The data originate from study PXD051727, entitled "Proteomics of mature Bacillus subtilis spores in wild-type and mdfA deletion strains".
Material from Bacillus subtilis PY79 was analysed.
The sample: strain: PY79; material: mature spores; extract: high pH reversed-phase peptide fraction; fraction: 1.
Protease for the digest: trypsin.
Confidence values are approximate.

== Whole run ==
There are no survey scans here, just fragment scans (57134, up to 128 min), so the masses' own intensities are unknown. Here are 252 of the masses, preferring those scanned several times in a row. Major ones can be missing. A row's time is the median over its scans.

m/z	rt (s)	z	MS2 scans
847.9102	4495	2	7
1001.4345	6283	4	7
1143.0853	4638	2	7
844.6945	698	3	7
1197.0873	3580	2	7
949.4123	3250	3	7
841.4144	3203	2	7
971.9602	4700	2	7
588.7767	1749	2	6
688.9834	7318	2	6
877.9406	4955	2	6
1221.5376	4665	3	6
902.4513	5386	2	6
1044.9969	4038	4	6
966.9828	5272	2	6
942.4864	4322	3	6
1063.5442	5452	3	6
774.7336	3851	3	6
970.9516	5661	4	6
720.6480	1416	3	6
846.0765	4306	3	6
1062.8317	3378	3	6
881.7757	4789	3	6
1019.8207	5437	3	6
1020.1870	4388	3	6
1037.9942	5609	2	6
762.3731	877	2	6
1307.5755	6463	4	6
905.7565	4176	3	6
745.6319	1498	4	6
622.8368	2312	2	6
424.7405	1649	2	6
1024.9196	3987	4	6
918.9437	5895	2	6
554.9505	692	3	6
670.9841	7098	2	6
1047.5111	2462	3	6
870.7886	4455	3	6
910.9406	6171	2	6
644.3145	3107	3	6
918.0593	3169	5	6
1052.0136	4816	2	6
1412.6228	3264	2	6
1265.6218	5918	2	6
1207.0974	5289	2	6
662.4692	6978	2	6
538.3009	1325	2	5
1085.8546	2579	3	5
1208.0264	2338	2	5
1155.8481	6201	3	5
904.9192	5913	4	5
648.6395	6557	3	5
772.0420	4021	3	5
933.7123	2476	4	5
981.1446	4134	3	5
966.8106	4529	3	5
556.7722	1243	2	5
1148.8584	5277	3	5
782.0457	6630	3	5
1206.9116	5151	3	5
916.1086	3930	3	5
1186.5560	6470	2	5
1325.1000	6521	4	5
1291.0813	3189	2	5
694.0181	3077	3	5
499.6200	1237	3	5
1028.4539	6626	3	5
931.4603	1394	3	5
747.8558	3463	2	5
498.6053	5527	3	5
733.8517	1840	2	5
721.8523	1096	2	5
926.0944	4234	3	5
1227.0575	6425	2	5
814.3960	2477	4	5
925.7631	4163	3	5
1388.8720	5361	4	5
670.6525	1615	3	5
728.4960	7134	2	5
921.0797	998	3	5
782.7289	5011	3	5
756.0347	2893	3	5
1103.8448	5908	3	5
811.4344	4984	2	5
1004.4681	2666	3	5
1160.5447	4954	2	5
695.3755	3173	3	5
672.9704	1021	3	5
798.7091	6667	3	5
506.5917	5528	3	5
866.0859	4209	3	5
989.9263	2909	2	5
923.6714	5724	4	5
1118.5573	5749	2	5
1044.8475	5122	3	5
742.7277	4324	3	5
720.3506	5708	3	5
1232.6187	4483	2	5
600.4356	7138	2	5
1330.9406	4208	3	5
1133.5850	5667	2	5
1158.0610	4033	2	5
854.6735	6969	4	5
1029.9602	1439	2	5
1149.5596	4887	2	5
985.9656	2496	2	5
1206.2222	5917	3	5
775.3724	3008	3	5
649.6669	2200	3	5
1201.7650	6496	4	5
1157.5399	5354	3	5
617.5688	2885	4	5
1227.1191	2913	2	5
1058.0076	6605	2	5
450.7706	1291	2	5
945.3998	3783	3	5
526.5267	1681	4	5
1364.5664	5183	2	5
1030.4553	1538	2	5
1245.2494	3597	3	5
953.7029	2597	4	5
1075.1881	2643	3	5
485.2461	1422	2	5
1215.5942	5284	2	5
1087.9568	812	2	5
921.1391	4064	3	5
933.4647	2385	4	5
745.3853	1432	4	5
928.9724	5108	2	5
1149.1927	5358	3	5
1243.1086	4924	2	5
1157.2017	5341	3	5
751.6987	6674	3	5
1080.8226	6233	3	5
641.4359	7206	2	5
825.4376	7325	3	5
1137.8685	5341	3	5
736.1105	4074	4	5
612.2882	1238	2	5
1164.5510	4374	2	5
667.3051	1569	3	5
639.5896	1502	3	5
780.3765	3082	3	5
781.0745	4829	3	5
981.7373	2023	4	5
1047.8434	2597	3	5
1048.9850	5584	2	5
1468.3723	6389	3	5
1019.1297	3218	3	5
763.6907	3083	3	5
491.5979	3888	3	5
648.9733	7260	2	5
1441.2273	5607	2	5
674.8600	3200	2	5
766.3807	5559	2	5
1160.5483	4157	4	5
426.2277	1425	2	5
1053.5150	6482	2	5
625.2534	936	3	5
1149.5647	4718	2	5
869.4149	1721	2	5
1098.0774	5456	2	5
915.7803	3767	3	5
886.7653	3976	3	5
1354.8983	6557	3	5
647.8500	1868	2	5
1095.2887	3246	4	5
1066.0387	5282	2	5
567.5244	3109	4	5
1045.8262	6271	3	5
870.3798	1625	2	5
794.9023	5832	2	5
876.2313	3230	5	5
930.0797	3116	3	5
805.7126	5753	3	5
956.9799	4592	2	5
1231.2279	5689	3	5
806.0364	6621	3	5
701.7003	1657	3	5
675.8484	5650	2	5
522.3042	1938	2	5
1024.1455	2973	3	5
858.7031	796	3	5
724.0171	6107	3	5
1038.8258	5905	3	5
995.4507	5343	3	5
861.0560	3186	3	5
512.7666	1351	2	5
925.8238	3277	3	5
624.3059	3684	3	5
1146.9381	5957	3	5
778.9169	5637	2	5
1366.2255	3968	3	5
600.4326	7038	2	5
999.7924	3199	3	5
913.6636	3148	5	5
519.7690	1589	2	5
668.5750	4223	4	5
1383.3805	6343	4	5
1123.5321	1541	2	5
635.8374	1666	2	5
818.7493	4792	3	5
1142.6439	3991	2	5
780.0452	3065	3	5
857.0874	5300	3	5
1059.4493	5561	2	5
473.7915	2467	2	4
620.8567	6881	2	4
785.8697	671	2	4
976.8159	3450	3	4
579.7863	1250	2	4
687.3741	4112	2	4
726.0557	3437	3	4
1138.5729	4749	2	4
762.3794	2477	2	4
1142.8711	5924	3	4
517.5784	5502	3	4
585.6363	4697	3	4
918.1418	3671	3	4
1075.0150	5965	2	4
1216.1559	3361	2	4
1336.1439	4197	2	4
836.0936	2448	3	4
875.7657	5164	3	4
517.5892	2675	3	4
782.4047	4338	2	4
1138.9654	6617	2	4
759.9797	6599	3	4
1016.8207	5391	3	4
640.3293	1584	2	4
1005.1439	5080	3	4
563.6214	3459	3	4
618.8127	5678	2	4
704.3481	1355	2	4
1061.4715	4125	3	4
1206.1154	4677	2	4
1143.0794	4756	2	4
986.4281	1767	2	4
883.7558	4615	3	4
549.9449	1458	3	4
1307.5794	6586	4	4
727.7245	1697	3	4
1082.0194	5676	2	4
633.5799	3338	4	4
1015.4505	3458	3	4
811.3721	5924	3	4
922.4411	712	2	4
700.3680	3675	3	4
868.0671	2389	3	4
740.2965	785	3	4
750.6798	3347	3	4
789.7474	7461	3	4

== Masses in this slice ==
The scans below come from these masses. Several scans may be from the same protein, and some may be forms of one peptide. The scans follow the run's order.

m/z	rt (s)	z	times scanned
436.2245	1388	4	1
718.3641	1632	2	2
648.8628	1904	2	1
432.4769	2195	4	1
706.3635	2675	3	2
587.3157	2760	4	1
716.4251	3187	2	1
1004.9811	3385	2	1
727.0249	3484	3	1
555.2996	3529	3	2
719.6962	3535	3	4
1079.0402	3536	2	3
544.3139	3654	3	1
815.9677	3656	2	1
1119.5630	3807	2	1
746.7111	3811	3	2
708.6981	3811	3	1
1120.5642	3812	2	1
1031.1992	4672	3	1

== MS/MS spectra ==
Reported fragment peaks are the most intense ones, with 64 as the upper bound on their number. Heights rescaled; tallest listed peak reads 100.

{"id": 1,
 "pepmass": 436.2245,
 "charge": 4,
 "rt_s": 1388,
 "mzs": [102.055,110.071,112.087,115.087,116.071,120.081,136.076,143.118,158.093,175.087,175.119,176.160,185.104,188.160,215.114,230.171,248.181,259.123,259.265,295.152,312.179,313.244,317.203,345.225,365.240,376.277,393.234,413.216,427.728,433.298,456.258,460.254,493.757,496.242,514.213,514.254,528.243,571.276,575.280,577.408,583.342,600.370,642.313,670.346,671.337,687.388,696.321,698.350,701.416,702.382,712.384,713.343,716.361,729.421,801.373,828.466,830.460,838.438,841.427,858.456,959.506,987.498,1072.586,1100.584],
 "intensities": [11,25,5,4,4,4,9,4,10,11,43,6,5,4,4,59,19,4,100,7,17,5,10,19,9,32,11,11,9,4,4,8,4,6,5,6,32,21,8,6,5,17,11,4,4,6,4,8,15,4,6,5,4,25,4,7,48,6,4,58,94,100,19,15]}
Possible peptides:
#1 (+229.16)-VRDEEELAGW(+15.99)HR (leaning)
Fragment annotation: 102.055 [imm(E)] | 110.071 [imm(H)] | 112.087 [imm(R-NH3)] | 158.093 [y1-NH3] | 175.119 [y1] | 230.171 [tag ion] | 295.152 [y2-NH3] | 312.179 [y2] | 496.242 [y3-H2O] | 514.254 [y3] | 571.276 [y4] | 583.342 [b3-NH3] | 600.370 [b3] | 642.313 [y5] | 712.384 [b4-NH3] | 830.460 [a5] | 841.427 [b5-NH3] | 858.456 [b5] | 959.506 [a6] | 987.498 [b6] | 1072.586 [a7] | 1100.584 [b7]

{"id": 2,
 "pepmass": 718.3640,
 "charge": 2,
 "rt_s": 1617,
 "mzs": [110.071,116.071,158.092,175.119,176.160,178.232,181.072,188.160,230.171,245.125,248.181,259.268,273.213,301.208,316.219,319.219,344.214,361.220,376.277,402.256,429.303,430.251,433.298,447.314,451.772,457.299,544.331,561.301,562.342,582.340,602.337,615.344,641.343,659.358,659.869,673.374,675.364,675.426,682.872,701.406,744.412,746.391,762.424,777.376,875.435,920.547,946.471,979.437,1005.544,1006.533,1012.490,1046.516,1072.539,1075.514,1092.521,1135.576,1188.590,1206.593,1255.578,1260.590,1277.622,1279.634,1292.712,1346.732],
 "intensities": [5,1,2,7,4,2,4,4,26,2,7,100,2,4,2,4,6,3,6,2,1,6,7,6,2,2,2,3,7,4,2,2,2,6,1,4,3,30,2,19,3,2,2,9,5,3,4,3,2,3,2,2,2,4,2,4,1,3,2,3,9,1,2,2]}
Possible peptides:
#1 (+229.16)-NISDSEAEVSR (confident)
Fragment annotation: 158.092 [y1-NH3] | 175.119 [y1] | 230.171 [tag ion] | 245.125 [y2-NH3] | 316.219 [a1] | 344.214 [b1] | 361.220 [y3] | 429.303 [a2] | 457.299 [b2] | 544.331 [b3] | 561.301 [y5] | 641.343 [b4-H2O] | 659.358 [b4] | 746.391 [b5] | 777.376 [y7] | 875.435 [b6] | 946.471 [b7] | 979.437 [y9] | 1075.514 [b8] | 1092.521 [y10]

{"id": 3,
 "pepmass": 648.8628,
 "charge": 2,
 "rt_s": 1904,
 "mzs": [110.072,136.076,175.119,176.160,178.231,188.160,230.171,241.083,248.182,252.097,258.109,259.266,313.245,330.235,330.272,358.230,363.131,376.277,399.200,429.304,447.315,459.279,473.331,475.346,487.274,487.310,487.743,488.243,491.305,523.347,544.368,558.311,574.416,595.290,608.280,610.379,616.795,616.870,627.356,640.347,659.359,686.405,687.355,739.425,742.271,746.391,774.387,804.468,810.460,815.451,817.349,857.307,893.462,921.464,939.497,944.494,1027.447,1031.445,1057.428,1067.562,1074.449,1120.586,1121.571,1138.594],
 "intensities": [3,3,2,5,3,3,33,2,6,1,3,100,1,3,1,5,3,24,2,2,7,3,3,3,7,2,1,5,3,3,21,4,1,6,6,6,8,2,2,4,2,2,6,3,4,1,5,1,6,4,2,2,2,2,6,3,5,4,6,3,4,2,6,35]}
Possible peptides:
#1 (+229.16)-QEAESFK(+229.16) (confident)
Fragment annotation: 230.171 [tag ion] | 330.235 [a1] | 358.230 [b1] | 376.277 [y1] | 459.279 [a2] | 487.274 [b2] | 523.347 [y2] | 558.311 [b3] | 610.379 [y3] | 659.359 [a4] | 687.355 [b4] | 739.425 [y4] | 746.391 [a5] | 774.387 [b5] | 810.460 [y5] | 893.462 [a6] | 921.464 [b6] | 939.497 [y6]

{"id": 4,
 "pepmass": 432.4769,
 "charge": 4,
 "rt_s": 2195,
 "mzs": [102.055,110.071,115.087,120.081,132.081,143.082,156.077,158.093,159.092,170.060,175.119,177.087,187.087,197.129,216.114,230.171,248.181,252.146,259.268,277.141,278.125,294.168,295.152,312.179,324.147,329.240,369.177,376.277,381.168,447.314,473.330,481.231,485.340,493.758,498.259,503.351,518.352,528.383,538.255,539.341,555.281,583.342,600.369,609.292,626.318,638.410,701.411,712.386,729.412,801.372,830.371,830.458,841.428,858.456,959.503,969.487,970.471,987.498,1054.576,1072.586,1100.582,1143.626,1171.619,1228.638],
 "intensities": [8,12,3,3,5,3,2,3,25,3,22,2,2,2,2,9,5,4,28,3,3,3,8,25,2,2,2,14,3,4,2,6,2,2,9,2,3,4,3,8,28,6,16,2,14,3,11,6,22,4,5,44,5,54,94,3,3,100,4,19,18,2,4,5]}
Possible peptides:
#1 (+229.16)-VRDEEELAGWHR via the M+1 peak (confident)
Fragment annotation: 102.055 [imm(E)] | 110.071 [imm(H)] | 158.093 [y1-NH3] | 159.092 [imm(W)] | 175.119 [y1] | 230.171 [tag ion] | 294.168 [y2-H2O] | 295.152 [y2-NH3] | 312.179 [y2] | 324.147 [WH internal] | 329.240 [b1] | 381.168 [GWH internal] | 481.231 [y3-NH3] | 485.340 [b2] | 498.259 [y3] | 538.255 [y4-NH3] | 555.281 [y4] | 583.342 [b3-NH3] | 600.369 [b3] | 609.292 [y5-NH3] | 626.318 [y5] | 712.386 [b4-NH3] | 729.412 [b4] | 830.458 [a5] | 841.428 [b5-NH3] | 858.456 [b5] | 959.503 [a6] | 969.487 [b6-H2O] | 970.471 [b6-NH3] | 987.498 [b6] | 1072.586 [a7] | 1100.582 [b7] | 1143.626 [a8] | 1171.619 [b8] | 1228.638 [b9]

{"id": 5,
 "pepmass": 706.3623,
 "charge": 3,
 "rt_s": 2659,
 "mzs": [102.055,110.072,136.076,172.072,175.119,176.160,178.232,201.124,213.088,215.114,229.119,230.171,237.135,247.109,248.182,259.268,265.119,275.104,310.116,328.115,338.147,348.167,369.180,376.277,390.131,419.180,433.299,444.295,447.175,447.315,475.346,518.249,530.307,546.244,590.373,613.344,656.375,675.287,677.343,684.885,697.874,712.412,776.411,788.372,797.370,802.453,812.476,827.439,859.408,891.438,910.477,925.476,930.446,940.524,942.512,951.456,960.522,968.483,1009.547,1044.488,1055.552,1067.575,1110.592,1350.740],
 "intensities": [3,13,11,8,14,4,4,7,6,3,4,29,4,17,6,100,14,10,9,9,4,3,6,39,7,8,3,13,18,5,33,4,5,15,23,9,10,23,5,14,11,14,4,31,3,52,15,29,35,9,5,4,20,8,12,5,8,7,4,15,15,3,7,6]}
Possible peptides:
#1 DGHHVELAANIGTPDDVK(+229.16) (confident)
Fragment annotation: 102.055 [imm(E)] | 110.072 [imm(H)] | 201.124 [VE-CO internal] | 213.088 [PD internal] | 229.119 [VE internal] | 230.171 [tag ion] | 237.135 [HV internal] | 310.116 [b3] | 328.115 [PDD internal] | 338.147 [b6++] | 376.277 [y1] | 419.180 [a4] | 447.175 [b4] | 475.346 [y2] | 518.249 [a5] | 546.244 [b5] | 590.373 [y3] | 675.287 [b6] | 788.372 [b7] | 802.453 [y5] | 859.408 [b8] | 930.446 [b9] | 942.512 [y7-H2O] | 960.522 [y7] | 1044.488 [b10]

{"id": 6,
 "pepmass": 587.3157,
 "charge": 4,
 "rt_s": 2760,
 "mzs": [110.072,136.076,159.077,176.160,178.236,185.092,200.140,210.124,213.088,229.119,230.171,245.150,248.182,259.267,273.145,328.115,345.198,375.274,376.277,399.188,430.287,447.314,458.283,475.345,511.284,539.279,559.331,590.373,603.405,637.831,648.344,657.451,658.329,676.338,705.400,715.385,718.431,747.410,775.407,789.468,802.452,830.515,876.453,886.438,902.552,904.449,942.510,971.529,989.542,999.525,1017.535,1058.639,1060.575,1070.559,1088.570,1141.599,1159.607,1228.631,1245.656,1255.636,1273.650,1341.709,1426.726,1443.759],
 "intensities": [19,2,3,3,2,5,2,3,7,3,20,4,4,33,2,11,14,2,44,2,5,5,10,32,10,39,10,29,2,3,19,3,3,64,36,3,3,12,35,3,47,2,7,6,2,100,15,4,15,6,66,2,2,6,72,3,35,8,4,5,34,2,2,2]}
Relative to scan 5, the neutral mass is about 229.17 Da heavier. Recurring here: scan 5's y1, y2, y3 and y5. Moved by the same mass: scan 5's b3 to 539.279, b4 to 676.338, b5 to 775.407, b6 to 904.449, b7 to 1017.535.
Possible peptides:
#1 (+229.16)-DGHHVELAANIGTPDDVK(+229.16) (confident)
Fragment annotation: 110.072 [imm(H)] | 159.077 [GT internal] | 185.092 [PD-CO internal] | 213.088 [PD internal] | 229.119 [VE internal] | 230.171 [tag ion] | 328.115 [PDD internal] | 345.198 [b1] | 376.277 [y1] | 475.345 [y2] | 511.284 [a3] | 539.279 [b3] | 590.373 [y3] | 648.344 [a4] | 658.329 [b4-H2O] | 676.338 [b4] | 705.400 [y4] | 747.410 [a5] | 775.407 [b5] | 802.452 [y5] | 876.453 [a6] | 886.438 [b6-H2O] | 904.449 [b6] | 942.510 [y7-H2O] | 989.542 [a7] | 999.525 [b7-H2O] | 1017.535 [b7] | 1060.575 [a8] | 1070.559 [b8-H2O] | 1088.570 [b8] | 1141.599 [b9-H2O] | 1159.607 [b9] | 1245.656 [a10] | 1255.636 [b10-H2O] | 1273.650 [b10] | 1426.726 [b12-NH3] | 1443.759 [b12]

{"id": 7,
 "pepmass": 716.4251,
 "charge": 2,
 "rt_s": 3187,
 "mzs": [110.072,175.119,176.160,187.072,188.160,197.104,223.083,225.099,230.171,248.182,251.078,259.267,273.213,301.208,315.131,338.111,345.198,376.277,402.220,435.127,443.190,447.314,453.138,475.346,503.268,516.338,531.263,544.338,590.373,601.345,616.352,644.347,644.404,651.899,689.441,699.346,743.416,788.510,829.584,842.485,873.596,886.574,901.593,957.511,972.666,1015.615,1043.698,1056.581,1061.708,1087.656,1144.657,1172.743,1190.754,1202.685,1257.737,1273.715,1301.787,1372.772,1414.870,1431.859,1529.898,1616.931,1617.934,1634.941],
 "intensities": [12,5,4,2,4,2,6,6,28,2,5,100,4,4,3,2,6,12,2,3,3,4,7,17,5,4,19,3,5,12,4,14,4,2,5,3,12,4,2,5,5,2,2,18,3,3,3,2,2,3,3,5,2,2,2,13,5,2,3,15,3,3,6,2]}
Possible peptides:
#1 (+229.16)-DGEIVVDVK(+229.16) (confident)
Fragment annotation: 230.171 [tag ion] | 345.198 [b1] | 376.277 [y1] | 402.220 [b2] | 475.346 [y2] | 503.268 [a3] | 531.263 [b3] | 544.338 [y8++] | 590.373 [y3] | 616.352 [a4] | 644.347 [b4] | 689.441 [y4] | 743.416 [b5] | 788.510 [y5] | 842.485 [b6] | 901.593 [y6] | 957.511 [b7] | 1056.581 [b8] | 1087.656 [y8] | 1431.859 [p]

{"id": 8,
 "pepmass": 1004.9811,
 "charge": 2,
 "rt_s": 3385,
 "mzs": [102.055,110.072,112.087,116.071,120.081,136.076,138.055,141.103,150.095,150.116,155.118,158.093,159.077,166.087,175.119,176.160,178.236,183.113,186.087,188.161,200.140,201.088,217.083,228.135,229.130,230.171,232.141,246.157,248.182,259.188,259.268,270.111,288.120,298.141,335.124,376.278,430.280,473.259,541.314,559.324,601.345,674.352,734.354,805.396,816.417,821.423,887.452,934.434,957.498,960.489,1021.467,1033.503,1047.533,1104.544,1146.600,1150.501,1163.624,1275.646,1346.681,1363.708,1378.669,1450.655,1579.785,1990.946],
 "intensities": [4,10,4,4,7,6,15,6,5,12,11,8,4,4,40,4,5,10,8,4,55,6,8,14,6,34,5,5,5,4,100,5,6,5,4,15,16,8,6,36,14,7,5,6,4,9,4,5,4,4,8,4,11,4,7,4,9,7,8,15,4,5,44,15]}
Possible peptides:
#1 NISDSEAEVSRFDEAIAR (confident)
Fragment annotation: 102.055 [imm(E)] | 112.087 [imm(R-NH3)] | 120.081 [imm(F)] | 158.093 [y1-NH3] | 175.119 [y1] | 200.140 [a2] | 201.088 [EA internal] | 217.083 [SE internal] | 228.135 [b2] | 229.130 [y2-NH3] | 246.157 [y2] | 270.111 [SEA-H2O internal] | 288.120 [SEA internal] | 298.141 [b3-NH3] | 430.280 [y4] | 541.314 [y5-H2O] | 559.324 [y5] | 674.352 [y6] | 821.423 [y7] | 960.489 [y8-NH3] | 1047.533 [y9-NH3] | 1146.600 [y10-NH3] | 1163.624 [y10] | 1275.646 [y11-NH3] | 1346.681 [y12-NH3] | 1363.708 [y12] | 1450.655 [b13] | 1579.785 [y14]

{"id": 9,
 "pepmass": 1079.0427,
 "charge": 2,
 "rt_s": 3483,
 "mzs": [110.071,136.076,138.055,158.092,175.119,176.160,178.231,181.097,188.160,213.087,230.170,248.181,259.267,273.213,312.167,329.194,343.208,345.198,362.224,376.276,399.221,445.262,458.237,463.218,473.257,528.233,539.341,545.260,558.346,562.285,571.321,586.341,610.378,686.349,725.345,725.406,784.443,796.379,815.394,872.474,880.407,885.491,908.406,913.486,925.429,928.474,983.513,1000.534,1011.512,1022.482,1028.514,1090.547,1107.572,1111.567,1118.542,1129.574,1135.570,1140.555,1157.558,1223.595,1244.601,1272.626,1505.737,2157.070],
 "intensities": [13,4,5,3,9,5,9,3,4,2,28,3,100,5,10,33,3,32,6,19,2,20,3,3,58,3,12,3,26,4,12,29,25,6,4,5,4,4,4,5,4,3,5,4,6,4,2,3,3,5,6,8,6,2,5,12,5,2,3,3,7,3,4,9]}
Possible peptides:
#1 (+229.16)-DQLPTEDEQFDAYK(+229.16) (confident)
Fragment annotation: 136.076 [imm(Y)] | 230.170 [tag ion] | 345.198 [b1] | 376.276 [y1] | 445.262 [a2] | 473.257 [b2] | 539.341 [y2] | 558.346 [a3] | 586.341 [b3] | 610.378 [y3] | 725.406 [y4] | 784.443 [b5] | 872.474 [y5] | 885.491 [a6] | 913.486 [b6] | 983.513 [y6-NH3] | 1000.534 [y6] | 1028.514 [b7] | 1111.567 [y7-H2O] | 1129.574 [y7] | 1157.558 [b8] | 1244.601 [y8] | 2157.070 [p]

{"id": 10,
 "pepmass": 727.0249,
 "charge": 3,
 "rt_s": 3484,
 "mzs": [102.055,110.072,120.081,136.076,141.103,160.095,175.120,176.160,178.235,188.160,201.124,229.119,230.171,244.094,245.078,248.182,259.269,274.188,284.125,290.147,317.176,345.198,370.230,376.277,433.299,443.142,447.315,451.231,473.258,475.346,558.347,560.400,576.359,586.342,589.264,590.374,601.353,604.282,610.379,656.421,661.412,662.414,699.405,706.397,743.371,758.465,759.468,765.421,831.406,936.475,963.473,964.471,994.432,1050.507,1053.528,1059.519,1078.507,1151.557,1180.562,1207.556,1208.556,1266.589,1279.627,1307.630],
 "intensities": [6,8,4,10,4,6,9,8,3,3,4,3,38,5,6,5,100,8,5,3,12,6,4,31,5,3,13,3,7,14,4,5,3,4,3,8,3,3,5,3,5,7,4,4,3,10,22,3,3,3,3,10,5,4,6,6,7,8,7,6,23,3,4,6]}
Compared with scan 9, the neutral mass is about 21.98 Da heavier. Recurring here: scan 9's b1, b2, b3, y1 and y3. Shifted by that mass: scan 9's y7 to 1151.557, y8 to 1266.589.
Possible peptides:
#1 (+229.16)-DQLPTEDEQFDAYK(+229.16), carrying a sodium ion in place of a proton (+21.982 Da) at an undetermined site (leaning)
Fragment annotation: 102.055 [imm(E)] | 120.081 [imm(F)] | 136.076 [imm(Y)] | 230.171 [tag ion] | 345.198 [b1] | 376.277 [y1] | 473.258 [b2] | 558.347 [a3] | 586.342 [b3] | 610.379 [y3] | 1151.557 [y7] | 1266.589 [y8]

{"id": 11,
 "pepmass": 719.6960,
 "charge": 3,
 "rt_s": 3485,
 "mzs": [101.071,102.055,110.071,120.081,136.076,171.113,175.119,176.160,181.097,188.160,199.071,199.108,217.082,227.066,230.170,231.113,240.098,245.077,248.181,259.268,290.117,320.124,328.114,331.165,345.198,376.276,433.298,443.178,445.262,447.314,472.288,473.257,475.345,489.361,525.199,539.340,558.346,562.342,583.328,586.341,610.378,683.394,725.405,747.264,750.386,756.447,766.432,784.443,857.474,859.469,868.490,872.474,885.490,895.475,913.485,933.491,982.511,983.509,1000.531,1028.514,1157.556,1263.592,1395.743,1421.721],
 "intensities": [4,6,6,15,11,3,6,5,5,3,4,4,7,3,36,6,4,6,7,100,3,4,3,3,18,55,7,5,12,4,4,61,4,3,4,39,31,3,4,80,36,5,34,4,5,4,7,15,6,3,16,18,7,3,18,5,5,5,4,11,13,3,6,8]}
Same neutral mass as scan 9, in a different charge state and at about the same time. The peaks in common include that scan's b7, b8, y1, y2, y3, y4, y5 and y6.
Possible peptides:
#1 (+229.16)-DQLPTEDEQFDAYK(+229.16) (confident)
Fragment annotation: 101.071 [imm(Q)] | 102.055 [imm(E)] | 120.081 [imm(F)] | 136.076 [imm(Y)] | 171.113 [PT-CO internal] | 181.097 [PT-H2O internal] | 199.108 [PT internal] | 217.082 [ED-CO internal] | 227.066 [ED-H2O internal] | 230.170 [tag ion] | 245.077 [ED internal] | 345.198 [b1] | 376.276 [y1] | 443.178 [PTED internal] | 445.262 [a2] | 473.257 [b2] | 539.340 [y2] | 558.346 [a3] | 586.341 [b3] | 610.378 [y3] | 683.394 [b4] | 725.405 [y4] | 756.447 [a5] | 766.432 [b5-H2O] | 784.443 [b5] | 872.474 [y5] | 885.490 [a6] | 895.475 [b6-H2O] | 913.485 [b6] | 983.509 [y6-NH3] | 1000.531 [y6] | 1028.514 [b7] | 1157.556 [b8]

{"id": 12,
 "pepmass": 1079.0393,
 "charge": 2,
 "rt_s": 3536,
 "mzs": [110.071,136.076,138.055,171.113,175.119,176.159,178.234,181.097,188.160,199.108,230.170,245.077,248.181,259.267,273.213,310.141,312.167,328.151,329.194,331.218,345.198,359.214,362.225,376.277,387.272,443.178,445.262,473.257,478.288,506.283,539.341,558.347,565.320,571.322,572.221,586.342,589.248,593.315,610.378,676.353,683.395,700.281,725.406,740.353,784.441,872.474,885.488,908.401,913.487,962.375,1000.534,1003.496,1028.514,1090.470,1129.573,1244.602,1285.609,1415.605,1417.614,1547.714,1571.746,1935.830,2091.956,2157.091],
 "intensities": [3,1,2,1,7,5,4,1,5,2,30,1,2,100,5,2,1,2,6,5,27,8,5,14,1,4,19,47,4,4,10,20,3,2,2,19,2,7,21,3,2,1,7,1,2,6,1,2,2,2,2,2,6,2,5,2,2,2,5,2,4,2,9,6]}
The same neutral mass as scan 11, in a different charge state. Shared peaks include that scan's b6, b7, y1, y2, y3, y4, y5 and y6.
Possible peptides:
#1 (+229.16)-DQLPTEDEQFDAYK(+229.16) (confident)
Fragment annotation: 136.076 [imm(Y)] | 171.113 [PT-CO internal] | 181.097 [PT-H2O internal] | 199.108 [PT internal] | 230.170 [tag ion] | 245.077 [ED internal] | 310.141 [PTE-H2O internal] | 328.151 [PTE internal] | 345.198 [b1] | 376.277 [y1] | 443.178 [PTED internal] | 445.262 [a2] | 473.257 [b2] | 539.341 [y2] | 558.347 [a3] | 572.221 [PTEDE internal] | 586.342 [b3] | 610.378 [y3] | 683.395 [b4] | 700.281 [PTEDEQ internal] | 725.406 [y4] | 784.441 [b5] | 872.474 [y5] | 885.488 [a6] | 913.487 [b6] | 1000.534 [y6] | 1028.514 [b7] | 1129.573 [y7] | 1244.602 [y8] | 1285.609 [b9] | 1547.714 [b11] | 1571.746 [y11] | 2157.091 [p]

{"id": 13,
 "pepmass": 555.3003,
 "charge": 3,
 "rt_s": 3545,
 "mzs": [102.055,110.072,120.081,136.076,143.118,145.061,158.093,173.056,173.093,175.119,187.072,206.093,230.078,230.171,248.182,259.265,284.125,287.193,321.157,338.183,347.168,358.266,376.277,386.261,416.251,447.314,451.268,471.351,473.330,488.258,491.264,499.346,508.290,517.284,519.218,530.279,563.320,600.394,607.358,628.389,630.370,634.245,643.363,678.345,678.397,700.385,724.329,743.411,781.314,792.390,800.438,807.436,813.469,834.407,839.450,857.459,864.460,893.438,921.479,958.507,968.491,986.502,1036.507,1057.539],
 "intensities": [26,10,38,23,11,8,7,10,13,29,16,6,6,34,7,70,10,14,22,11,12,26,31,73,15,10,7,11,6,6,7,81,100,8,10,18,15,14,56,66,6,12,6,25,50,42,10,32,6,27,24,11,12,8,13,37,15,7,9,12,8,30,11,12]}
Possible peptides:
#1 (+229.16)-GVLEN(+0.98)GGEAVGLYR (confident)
Fragment annotation: 102.055 [imm(E)] | 136.076 [imm(Y)] | 145.061 [N(+0.98)G-CO internal] | 158.093 [y1-NH3] | 173.056 [N(+0.98)G internal] | 175.119 [y1] | 187.072 [GE internal] | 230.078 [N(+0.98)GG internal] | 230.171 [tag ion] | 287.193 [b1] | 321.157 [y2-NH3] | 338.183 [y2] | 358.266 [a2] | 386.261 [b2] | 451.268 [y3] | 471.351 [a3] | 491.264 [y4-NH3] | 499.346 [b3] | 508.290 [y4] | 600.394 [a4] | 607.358 [y5] | 628.389 [b4] | 678.397 [y6] | 743.411 [b5] | 800.438 [b6] | 807.436 [y7] | 839.450 [b7-H2O] | 857.459 [b7] | 864.460 [y8] | 921.479 [y9] | 958.507 [a8] | 968.491 [b8-H2O] | 986.502 [b8] | 1036.507 [y10] | 1057.539 [b9]

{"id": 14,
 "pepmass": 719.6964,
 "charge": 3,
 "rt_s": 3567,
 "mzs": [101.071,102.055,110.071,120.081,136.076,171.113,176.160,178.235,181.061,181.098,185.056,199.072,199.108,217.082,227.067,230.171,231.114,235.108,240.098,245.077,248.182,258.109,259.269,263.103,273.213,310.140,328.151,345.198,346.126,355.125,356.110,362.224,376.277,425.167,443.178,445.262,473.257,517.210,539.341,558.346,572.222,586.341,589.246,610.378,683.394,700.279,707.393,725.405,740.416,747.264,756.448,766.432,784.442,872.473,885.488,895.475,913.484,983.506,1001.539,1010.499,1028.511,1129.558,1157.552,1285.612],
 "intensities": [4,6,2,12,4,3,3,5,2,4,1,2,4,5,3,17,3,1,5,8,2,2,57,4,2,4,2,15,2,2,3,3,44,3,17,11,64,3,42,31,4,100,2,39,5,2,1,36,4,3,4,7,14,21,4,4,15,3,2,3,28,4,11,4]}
Same precursor as scan 11. Shared peaks include that scan's b6, b7, b8, y1, y2, y3, y4 and y5.
Possible peptides:
#1 (+229.16)-DQLPTEDEQFDAYK(+229.16) (confident)
Fragment annotation: 101.071 [imm(Q)] | 102.055 [imm(E)] | 120.081 [imm(F)] | 136.076 [imm(Y)] | 171.113 [PT-CO internal] | 181.098 [PT-H2O internal] | 199.108 [PT internal] | 217.082 [ED-CO internal] | 227.067 [ED-H2O internal] | 230.171 [tag ion] | 235.108 [AY internal] | 240.098 [EQ-H2O internal] | 245.077 [ED internal] | 258.109 [EQ internal] | 263.103 [FD internal] | 310.140 [PTE-H2O internal] | 328.151 [PTE internal] | 345.198 [b1] | 346.126 [TED internal] | 376.277 [y1] | 443.178 [PTED internal] | 445.262 [a2] | 473.257 [b2] | 539.341 [y2] | 558.346 [a3] | 572.222 [PTEDE internal] | 586.341 [b3] | 610.378 [y3] | 683.394 [b4] | 700.279 [PTEDEQ internal] | 707.393 [y4-H2O] | 725.405 [y4] | 756.448 [a5] | 766.432 [b5-H2O] | 784.442 [b5] | 872.473 [y5] | 885.488 [a6] | 895.475 [b6-H2O] | 913.484 [b6] | 983.506 [y6-NH3] | 1010.499 [b7-H2O] | 1028.511 [b7] | 1129.558 [a8] | 1157.552 [b8] | 1285.612 [b9]

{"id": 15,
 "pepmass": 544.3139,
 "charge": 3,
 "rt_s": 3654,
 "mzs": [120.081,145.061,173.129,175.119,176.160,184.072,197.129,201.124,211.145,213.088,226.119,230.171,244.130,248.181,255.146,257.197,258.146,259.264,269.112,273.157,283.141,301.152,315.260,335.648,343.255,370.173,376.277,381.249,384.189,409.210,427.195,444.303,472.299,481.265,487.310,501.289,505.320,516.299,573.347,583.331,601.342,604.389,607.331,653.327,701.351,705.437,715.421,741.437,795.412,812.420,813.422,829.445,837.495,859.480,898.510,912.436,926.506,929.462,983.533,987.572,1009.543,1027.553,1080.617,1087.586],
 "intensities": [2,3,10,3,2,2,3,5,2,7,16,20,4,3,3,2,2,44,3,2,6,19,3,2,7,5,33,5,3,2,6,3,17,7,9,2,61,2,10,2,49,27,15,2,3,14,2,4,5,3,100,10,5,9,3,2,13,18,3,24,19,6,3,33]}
Possible peptides:
#1 (+229.16)-LEEPDLTVEK(+229.16) (confident)
Fragment annotation: 173.129 [TV-CO internal] | 201.124 [TV internal] | 213.088 [PD internal] | 230.171 [tag ion] | 315.260 [a1] | 343.255 [b1] | 376.277 [y1] | 444.303 [a2] | 472.299 [b2] | 487.310 [y2-H2O] | 505.320 [y2] | 573.347 [a3] | 583.331 [b3-H2O] | 601.342 [b3] | 604.389 [y3] | 705.437 [y4] | 795.412 [b5-H2O] | 813.422 [b5] | 898.510 [a6] | 926.506 [b6] | 1009.543 [b7-H2O] | 1027.553 [b7]

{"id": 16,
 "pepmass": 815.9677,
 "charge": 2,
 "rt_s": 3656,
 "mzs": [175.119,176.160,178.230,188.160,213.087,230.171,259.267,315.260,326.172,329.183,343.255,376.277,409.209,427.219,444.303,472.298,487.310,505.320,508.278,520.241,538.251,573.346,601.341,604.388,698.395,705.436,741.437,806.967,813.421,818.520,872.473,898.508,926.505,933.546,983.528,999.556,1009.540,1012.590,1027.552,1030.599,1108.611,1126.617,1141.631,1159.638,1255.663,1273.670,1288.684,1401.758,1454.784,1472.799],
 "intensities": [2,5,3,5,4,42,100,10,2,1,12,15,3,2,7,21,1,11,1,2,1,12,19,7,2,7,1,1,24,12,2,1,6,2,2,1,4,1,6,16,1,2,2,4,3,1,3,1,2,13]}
Same neutral mass as scan 15, at another charge and at about the same time. Shared peaks include scan 15's b3, b5, b6, b7, y1, y2, y3 and y4.
Possible peptides:
#1 (+229.16)-LEEPDLTVEK(+229.16) (confident)
Fragment annotation: 213.087 [PD internal] | 230.171 [tag ion] | 315.260 [a1] | 326.172 [PDL internal] | 343.255 [b1] | 376.277 [y1] | 427.219 [PDLT internal] | 444.303 [a2] | 472.298 [b2] | 487.310 [y2-H2O] | 505.320 [y2] | 573.346 [a3] | 601.341 [b3] | 604.388 [y3] | 698.395 [b4] | 705.436 [y4] | 806.967 [p-H2O++] | 813.421 [b5] | 818.520 [y5] | 898.508 [a6] | 926.505 [b6] | 933.546 [y6] | 999.556 [a7] | 1009.540 [b7-H2O] | 1012.590 [y7-H2O] | 1027.552 [b7] | 1030.599 [y7] | 1108.611 [b8-H2O] | 1126.617 [b8] | 1141.631 [y8-H2O] | 1159.638 [y8] | 1255.663 [b9] | 1288.684 [y9]

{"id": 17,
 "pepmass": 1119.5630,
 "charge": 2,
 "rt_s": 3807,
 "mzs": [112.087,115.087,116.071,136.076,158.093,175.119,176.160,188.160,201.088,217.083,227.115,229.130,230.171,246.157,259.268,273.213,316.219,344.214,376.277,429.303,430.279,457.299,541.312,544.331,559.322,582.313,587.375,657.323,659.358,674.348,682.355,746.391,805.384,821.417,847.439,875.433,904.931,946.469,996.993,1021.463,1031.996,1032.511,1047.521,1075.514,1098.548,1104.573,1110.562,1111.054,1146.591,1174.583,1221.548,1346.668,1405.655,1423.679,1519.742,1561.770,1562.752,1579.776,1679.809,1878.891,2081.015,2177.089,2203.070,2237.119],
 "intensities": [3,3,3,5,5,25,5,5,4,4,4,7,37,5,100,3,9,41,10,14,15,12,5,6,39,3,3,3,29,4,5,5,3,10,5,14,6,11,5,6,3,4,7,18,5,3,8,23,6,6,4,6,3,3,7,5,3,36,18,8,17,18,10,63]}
Relative to scan 8, this peptide measures about 229.16 Da heavier. Shared peaks include that scan's y1, y2, y4, y5, y6, y7 and y14. Moved by the same mass: that scan's b2 to 457.299, b13 to 1679.809.
Possible peptides:
#1 (+229.16)-NISDSEAEVSRFDEAIAR (confident)
Fragment annotation: 112.087 [imm(R-NH3)] | 158.093 [y1-NH3] | 175.119 [y1] | 201.088 [EA internal] | 217.083 [SE internal] | 229.130 [y2-NH3] | 230.171 [tag ion] | 246.157 [y2] | 316.219 [a1] | 344.214 [b1] | 429.303 [a2] | 430.279 [y4] | 457.299 [b2] | 541.312 [y5-H2O] | 544.331 [b3] | 559.322 [y5] | 582.313 [y10++] | 657.323 [y6-NH3] | 659.358 [b4] | 674.348 [y6] | 682.355 [y12++] | 746.391 [b5] | 821.417 [y7] | 847.439 [a6] | 875.433 [b6] | 904.931 [b14++] | 946.469 [b7] | 996.993 [b16++] | 1032.511 [b17++] | 1047.521 [y9-NH3] | 1075.514 [b8] | 1110.562 [p-H2O++] | 1111.054 [p-NH3++] | 1146.591 [y10-NH3] | 1174.583 [b9] | 1346.668 [y12-NH3] | 1561.770 [y14-H2O] | 1562.752 [y14-NH3] | 1579.776 [y14] | 1679.809 [b13]

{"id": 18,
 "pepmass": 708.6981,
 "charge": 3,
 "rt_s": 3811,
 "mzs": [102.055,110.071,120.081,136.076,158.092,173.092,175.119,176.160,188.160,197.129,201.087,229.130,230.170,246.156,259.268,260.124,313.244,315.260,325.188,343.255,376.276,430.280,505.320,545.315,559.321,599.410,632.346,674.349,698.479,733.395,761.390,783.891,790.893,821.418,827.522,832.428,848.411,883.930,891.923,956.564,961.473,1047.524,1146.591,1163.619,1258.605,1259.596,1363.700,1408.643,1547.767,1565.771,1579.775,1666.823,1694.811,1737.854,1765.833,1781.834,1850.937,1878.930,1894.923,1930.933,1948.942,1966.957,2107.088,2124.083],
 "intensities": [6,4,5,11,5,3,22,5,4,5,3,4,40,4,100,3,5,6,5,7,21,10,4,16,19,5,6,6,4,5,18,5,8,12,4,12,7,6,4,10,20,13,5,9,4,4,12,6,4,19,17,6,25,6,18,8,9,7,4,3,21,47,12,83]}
Compared with scan 17, this peptide measures about 114.04 Da lighter. The peaks in common include scan 17's y1, y2, y5, y6, y7 and y14. Moved by the same mass: that scan's b2 to 343.255 (b1 here), b4 to 545.315 (b3 here), b5 to 632.346 (b4 here), b6 to 761.390 (b5 here), b7 to 832.428 (b6 here).
Possible peptides:
#1 (+229.16)-ISDSEAEVSRFDEAIAR (confident)
Fragment annotation: 102.055 [imm(E)] | 120.081 [imm(F)] | 158.092 [y1-NH3] | 175.119 [y1] | 229.130 [y2-NH3] | 230.170 [tag ion] | 246.156 [y2] | 315.260 [a1] | 343.255 [b1] | 545.315 [b3] | 559.321 [y5] | 632.346 [b4] | 674.349 [y6] | 733.395 [a5] | 761.390 [b5] | 821.418 [y7] | 832.428 [b6] | 961.473 [b7] | 1047.524 [y9-NH3] | 1146.591 [y10-NH3] | 1163.619 [y10] | 1363.700 [y12] | 1547.767 [b12-H2O] | 1565.771 [b12] | 1579.775 [y14] | 1666.823 [a13] | 1694.811 [b13] | 1737.854 [a14] | 1765.833 [b14] | 1781.834 [y16] | 1850.937 [a15] | 1878.930 [b15] | 2124.083 [p]

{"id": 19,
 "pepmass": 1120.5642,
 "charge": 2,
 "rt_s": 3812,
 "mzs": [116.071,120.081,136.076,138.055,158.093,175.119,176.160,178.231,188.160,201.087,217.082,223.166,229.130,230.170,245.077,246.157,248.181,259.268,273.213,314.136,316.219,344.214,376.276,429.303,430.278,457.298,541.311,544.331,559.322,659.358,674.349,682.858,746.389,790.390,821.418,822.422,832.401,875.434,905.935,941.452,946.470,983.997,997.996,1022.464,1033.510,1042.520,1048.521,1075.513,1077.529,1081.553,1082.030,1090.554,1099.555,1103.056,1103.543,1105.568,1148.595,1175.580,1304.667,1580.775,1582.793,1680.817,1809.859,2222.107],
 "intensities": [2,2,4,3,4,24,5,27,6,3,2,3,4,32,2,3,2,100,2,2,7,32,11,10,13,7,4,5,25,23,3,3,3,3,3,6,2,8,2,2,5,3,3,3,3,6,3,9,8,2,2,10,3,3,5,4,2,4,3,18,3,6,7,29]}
Possible peptides:
#1 (+229.16)-NISDSEAEVSRFDEAIAR via the M+2 peak (confident)
Fragment annotation: 120.081 [imm(F)] | 158.093 [y1-NH3] | 175.119 [y1] | 229.130 [y2-NH3] | 230.170 [tag ion] | 246.157 [y2] | 316.219 [a1] | 344.214 [b1] | 429.303 [a2] | 430.278 [y4] | 457.298 [b2] | 541.311 [y5-H2O] | 544.331 [b3] | 559.322 [y5] | 659.358 [b4] | 674.349 [y6] | 746.389 [b5] | 790.390 [y14++] | 821.418 [y7] | 822.422 [y7 iso1] | 875.434 [b6] | 946.470 [b7] | 1075.513 [b8]

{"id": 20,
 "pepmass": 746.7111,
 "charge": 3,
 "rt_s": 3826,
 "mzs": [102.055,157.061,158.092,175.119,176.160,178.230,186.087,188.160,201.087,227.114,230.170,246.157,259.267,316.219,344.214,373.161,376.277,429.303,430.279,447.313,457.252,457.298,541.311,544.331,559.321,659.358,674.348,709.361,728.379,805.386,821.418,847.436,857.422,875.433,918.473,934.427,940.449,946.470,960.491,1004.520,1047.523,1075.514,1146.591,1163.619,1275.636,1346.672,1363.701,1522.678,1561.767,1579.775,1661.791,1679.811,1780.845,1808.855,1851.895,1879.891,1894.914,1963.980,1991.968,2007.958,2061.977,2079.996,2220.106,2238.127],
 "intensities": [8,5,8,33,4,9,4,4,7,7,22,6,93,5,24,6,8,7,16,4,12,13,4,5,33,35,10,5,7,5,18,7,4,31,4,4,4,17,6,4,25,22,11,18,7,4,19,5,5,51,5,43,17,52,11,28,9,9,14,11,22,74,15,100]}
Same neutral mass as scan 17, in a different charge state and at about the same time. Shared peaks include that scan's b13, y1, y2, y4, y5, y6, y7 and y14.
Possible peptides:
#1 (+229.16)-NISDSEAEVSRFDEAIAR (confident)
Fragment annotation: 102.055 [imm(E)] | 158.092 [y1-NH3] | 175.119 [y1] | 201.087 [EA internal] | 230.170 [tag ion] | 246.157 [y2] | 316.219 [a1] | 344.214 [b1] | 429.303 [a2] | 430.279 [y4] | 457.298 [b2] | 541.311 [y5-H2O] | 544.331 [b3] | 559.321 [y5] | 659.358 [b4] | 674.348 [y6] | 709.361 [b11++] | 728.379 [b5-H2O] | 821.418 [y7] | 847.436 [a6] | 857.422 [b6-H2O] | 875.433 [b6] | 918.473 [a7] | 940.449 [b15++] | 946.470 [b7] | 960.491 [y8-NH3] | 1047.523 [y9-NH3] | 1075.514 [b8] | 1146.591 [y10-NH3] | 1163.619 [y10] | 1275.636 [y11-NH3] | 1346.672 [y12-NH3] | 1363.701 [y12] | 1561.767 [y14-H2O] | 1579.775 [y14] | 1661.791 [b13-H2O] | 1679.811 [b13] | 1808.855 [b14] | 1851.895 [a15] | 1879.891 [b15] | 1894.914 [y17] | 2238.127 [p]

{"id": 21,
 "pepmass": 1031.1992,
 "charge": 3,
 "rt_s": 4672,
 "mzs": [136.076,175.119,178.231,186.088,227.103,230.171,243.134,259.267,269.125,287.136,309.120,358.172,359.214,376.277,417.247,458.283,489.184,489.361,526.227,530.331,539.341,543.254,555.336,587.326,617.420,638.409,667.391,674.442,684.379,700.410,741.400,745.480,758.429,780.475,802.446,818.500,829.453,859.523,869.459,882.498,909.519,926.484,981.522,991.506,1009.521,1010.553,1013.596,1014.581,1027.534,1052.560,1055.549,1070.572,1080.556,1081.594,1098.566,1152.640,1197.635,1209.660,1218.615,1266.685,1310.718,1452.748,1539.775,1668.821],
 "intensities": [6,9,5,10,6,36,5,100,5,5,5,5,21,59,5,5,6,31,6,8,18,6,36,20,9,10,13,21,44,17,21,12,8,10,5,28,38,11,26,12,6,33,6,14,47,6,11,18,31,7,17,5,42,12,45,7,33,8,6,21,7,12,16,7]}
Possible peptides:
#1 (+229.16)-EPVEGQGTAVILESGEGGAATEIHLIER (fairly confident)
Fragment annotation: 175.119 [y1] | 186.088 [GQ internal] | 230.171 [tag ion] | 243.134 [LE internal] | 287.136 [y2-NH3] | 358.172 [QGTA internal] | 359.214 [b1] | 417.247 [y3] | 530.331 [y4] | 555.336 [b3] | 667.391 [y5] | 684.379 [b4] | 741.400 [b5] | 780.475 [y6] | 869.459 [b6] | 909.519 [y7] | 926.484 [b7] | 1009.521 [b8-H2O] | 1027.534 [b8] | 1070.572 [a9] | 1080.556 [b9-H2O] | 1081.594 [y9] | 1098.566 [b9] | 1152.640 [y10] | 1197.635 [b10] | 1209.660 [y11] | 1266.685 [y12] | 1310.718 [b11] | 1452.748 [y14] | 1539.775 [y15] | 1668.821 [y16]

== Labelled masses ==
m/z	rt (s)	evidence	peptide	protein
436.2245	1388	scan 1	(+229.16)-VRDEEELAGW(+15.99)HR (uncertain)	mhqA, if the peptide is right
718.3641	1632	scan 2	(+229.16)-NISDSEAEVSR	ptsI
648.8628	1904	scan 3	(+229.16)-QEAESFK(+229.16)	ptsI
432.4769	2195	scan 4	(+229.16)-VRDEEELAGWHR via the M+1 peak	mhqA
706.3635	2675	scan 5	DGHHVELAANIGTPDDVK(+229.16)	ptsI
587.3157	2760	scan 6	(+229.16)-DGHHVELAANIGTPDDVK(+229.16)	ptsI
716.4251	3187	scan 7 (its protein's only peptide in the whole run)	(+229.16)-DGEIVVDVK(+229.16)	ypqA (rests on one peptide)
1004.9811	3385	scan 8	NISDSEAEVSRFDEAIAR	ptsI
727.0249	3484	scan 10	(+229.16)-DQLPTEDEQFDAYK(+229.16) with a sodium ion in place of a proton (+21.982 Da) (unlocalised) (uncertain)	ptsI, if the peptide is right
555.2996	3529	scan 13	(+229.16)-GVLEN(+0.98)GGEAVGLYR	ptsI
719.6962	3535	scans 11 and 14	(+229.16)-DQLPTEDEQFDAYK(+229.16)	ptsI
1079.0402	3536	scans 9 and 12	(+229.16)-DQLPTEDEQFDAYK(+229.16)	ptsI
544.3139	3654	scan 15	(+229.16)-LEEPDLTVEK(+229.16)	ptsI
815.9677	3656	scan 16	(+229.16)-LEEPDLTVEK(+229.16)	ptsI
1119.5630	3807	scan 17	(+229.16)-NISDSEAEVSRFDEAIAR	ptsI
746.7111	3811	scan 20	(+229.16)-NISDSEAEVSRFDEAIAR	ptsI
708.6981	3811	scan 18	(+229.16)-ISDSEAEVSRFDEAIAR	ptsI
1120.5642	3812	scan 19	(+229.16)-NISDSEAEVSRFDEAIAR via the M+2 peak	ptsI
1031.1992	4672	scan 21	(+229.16)-EPVEGQGTAVILESGEGGAATEIHLIER	mhqA

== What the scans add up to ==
- Scans 2, 3, 5, 6, 8, 9, 11, 12, 13, 14, 15, 16, 17, 18, 19 and 20: 8 peptides of Phosphoenolpyruvate-protein phosphotransferase (ptsI, P08838). These scans cover residues 21-30, 32-49, 265-296, 305-318 and 543-549 of its 570 residues. Scan 10 may belong here too.
- Scans 4 and 21: 2 peptides of Putative ring-cleaving dioxygenase MhqA (mhqA, O34689). These scans cover residues 184-211 and 231-242 of its 316 residues. Scan 1 may belong here too.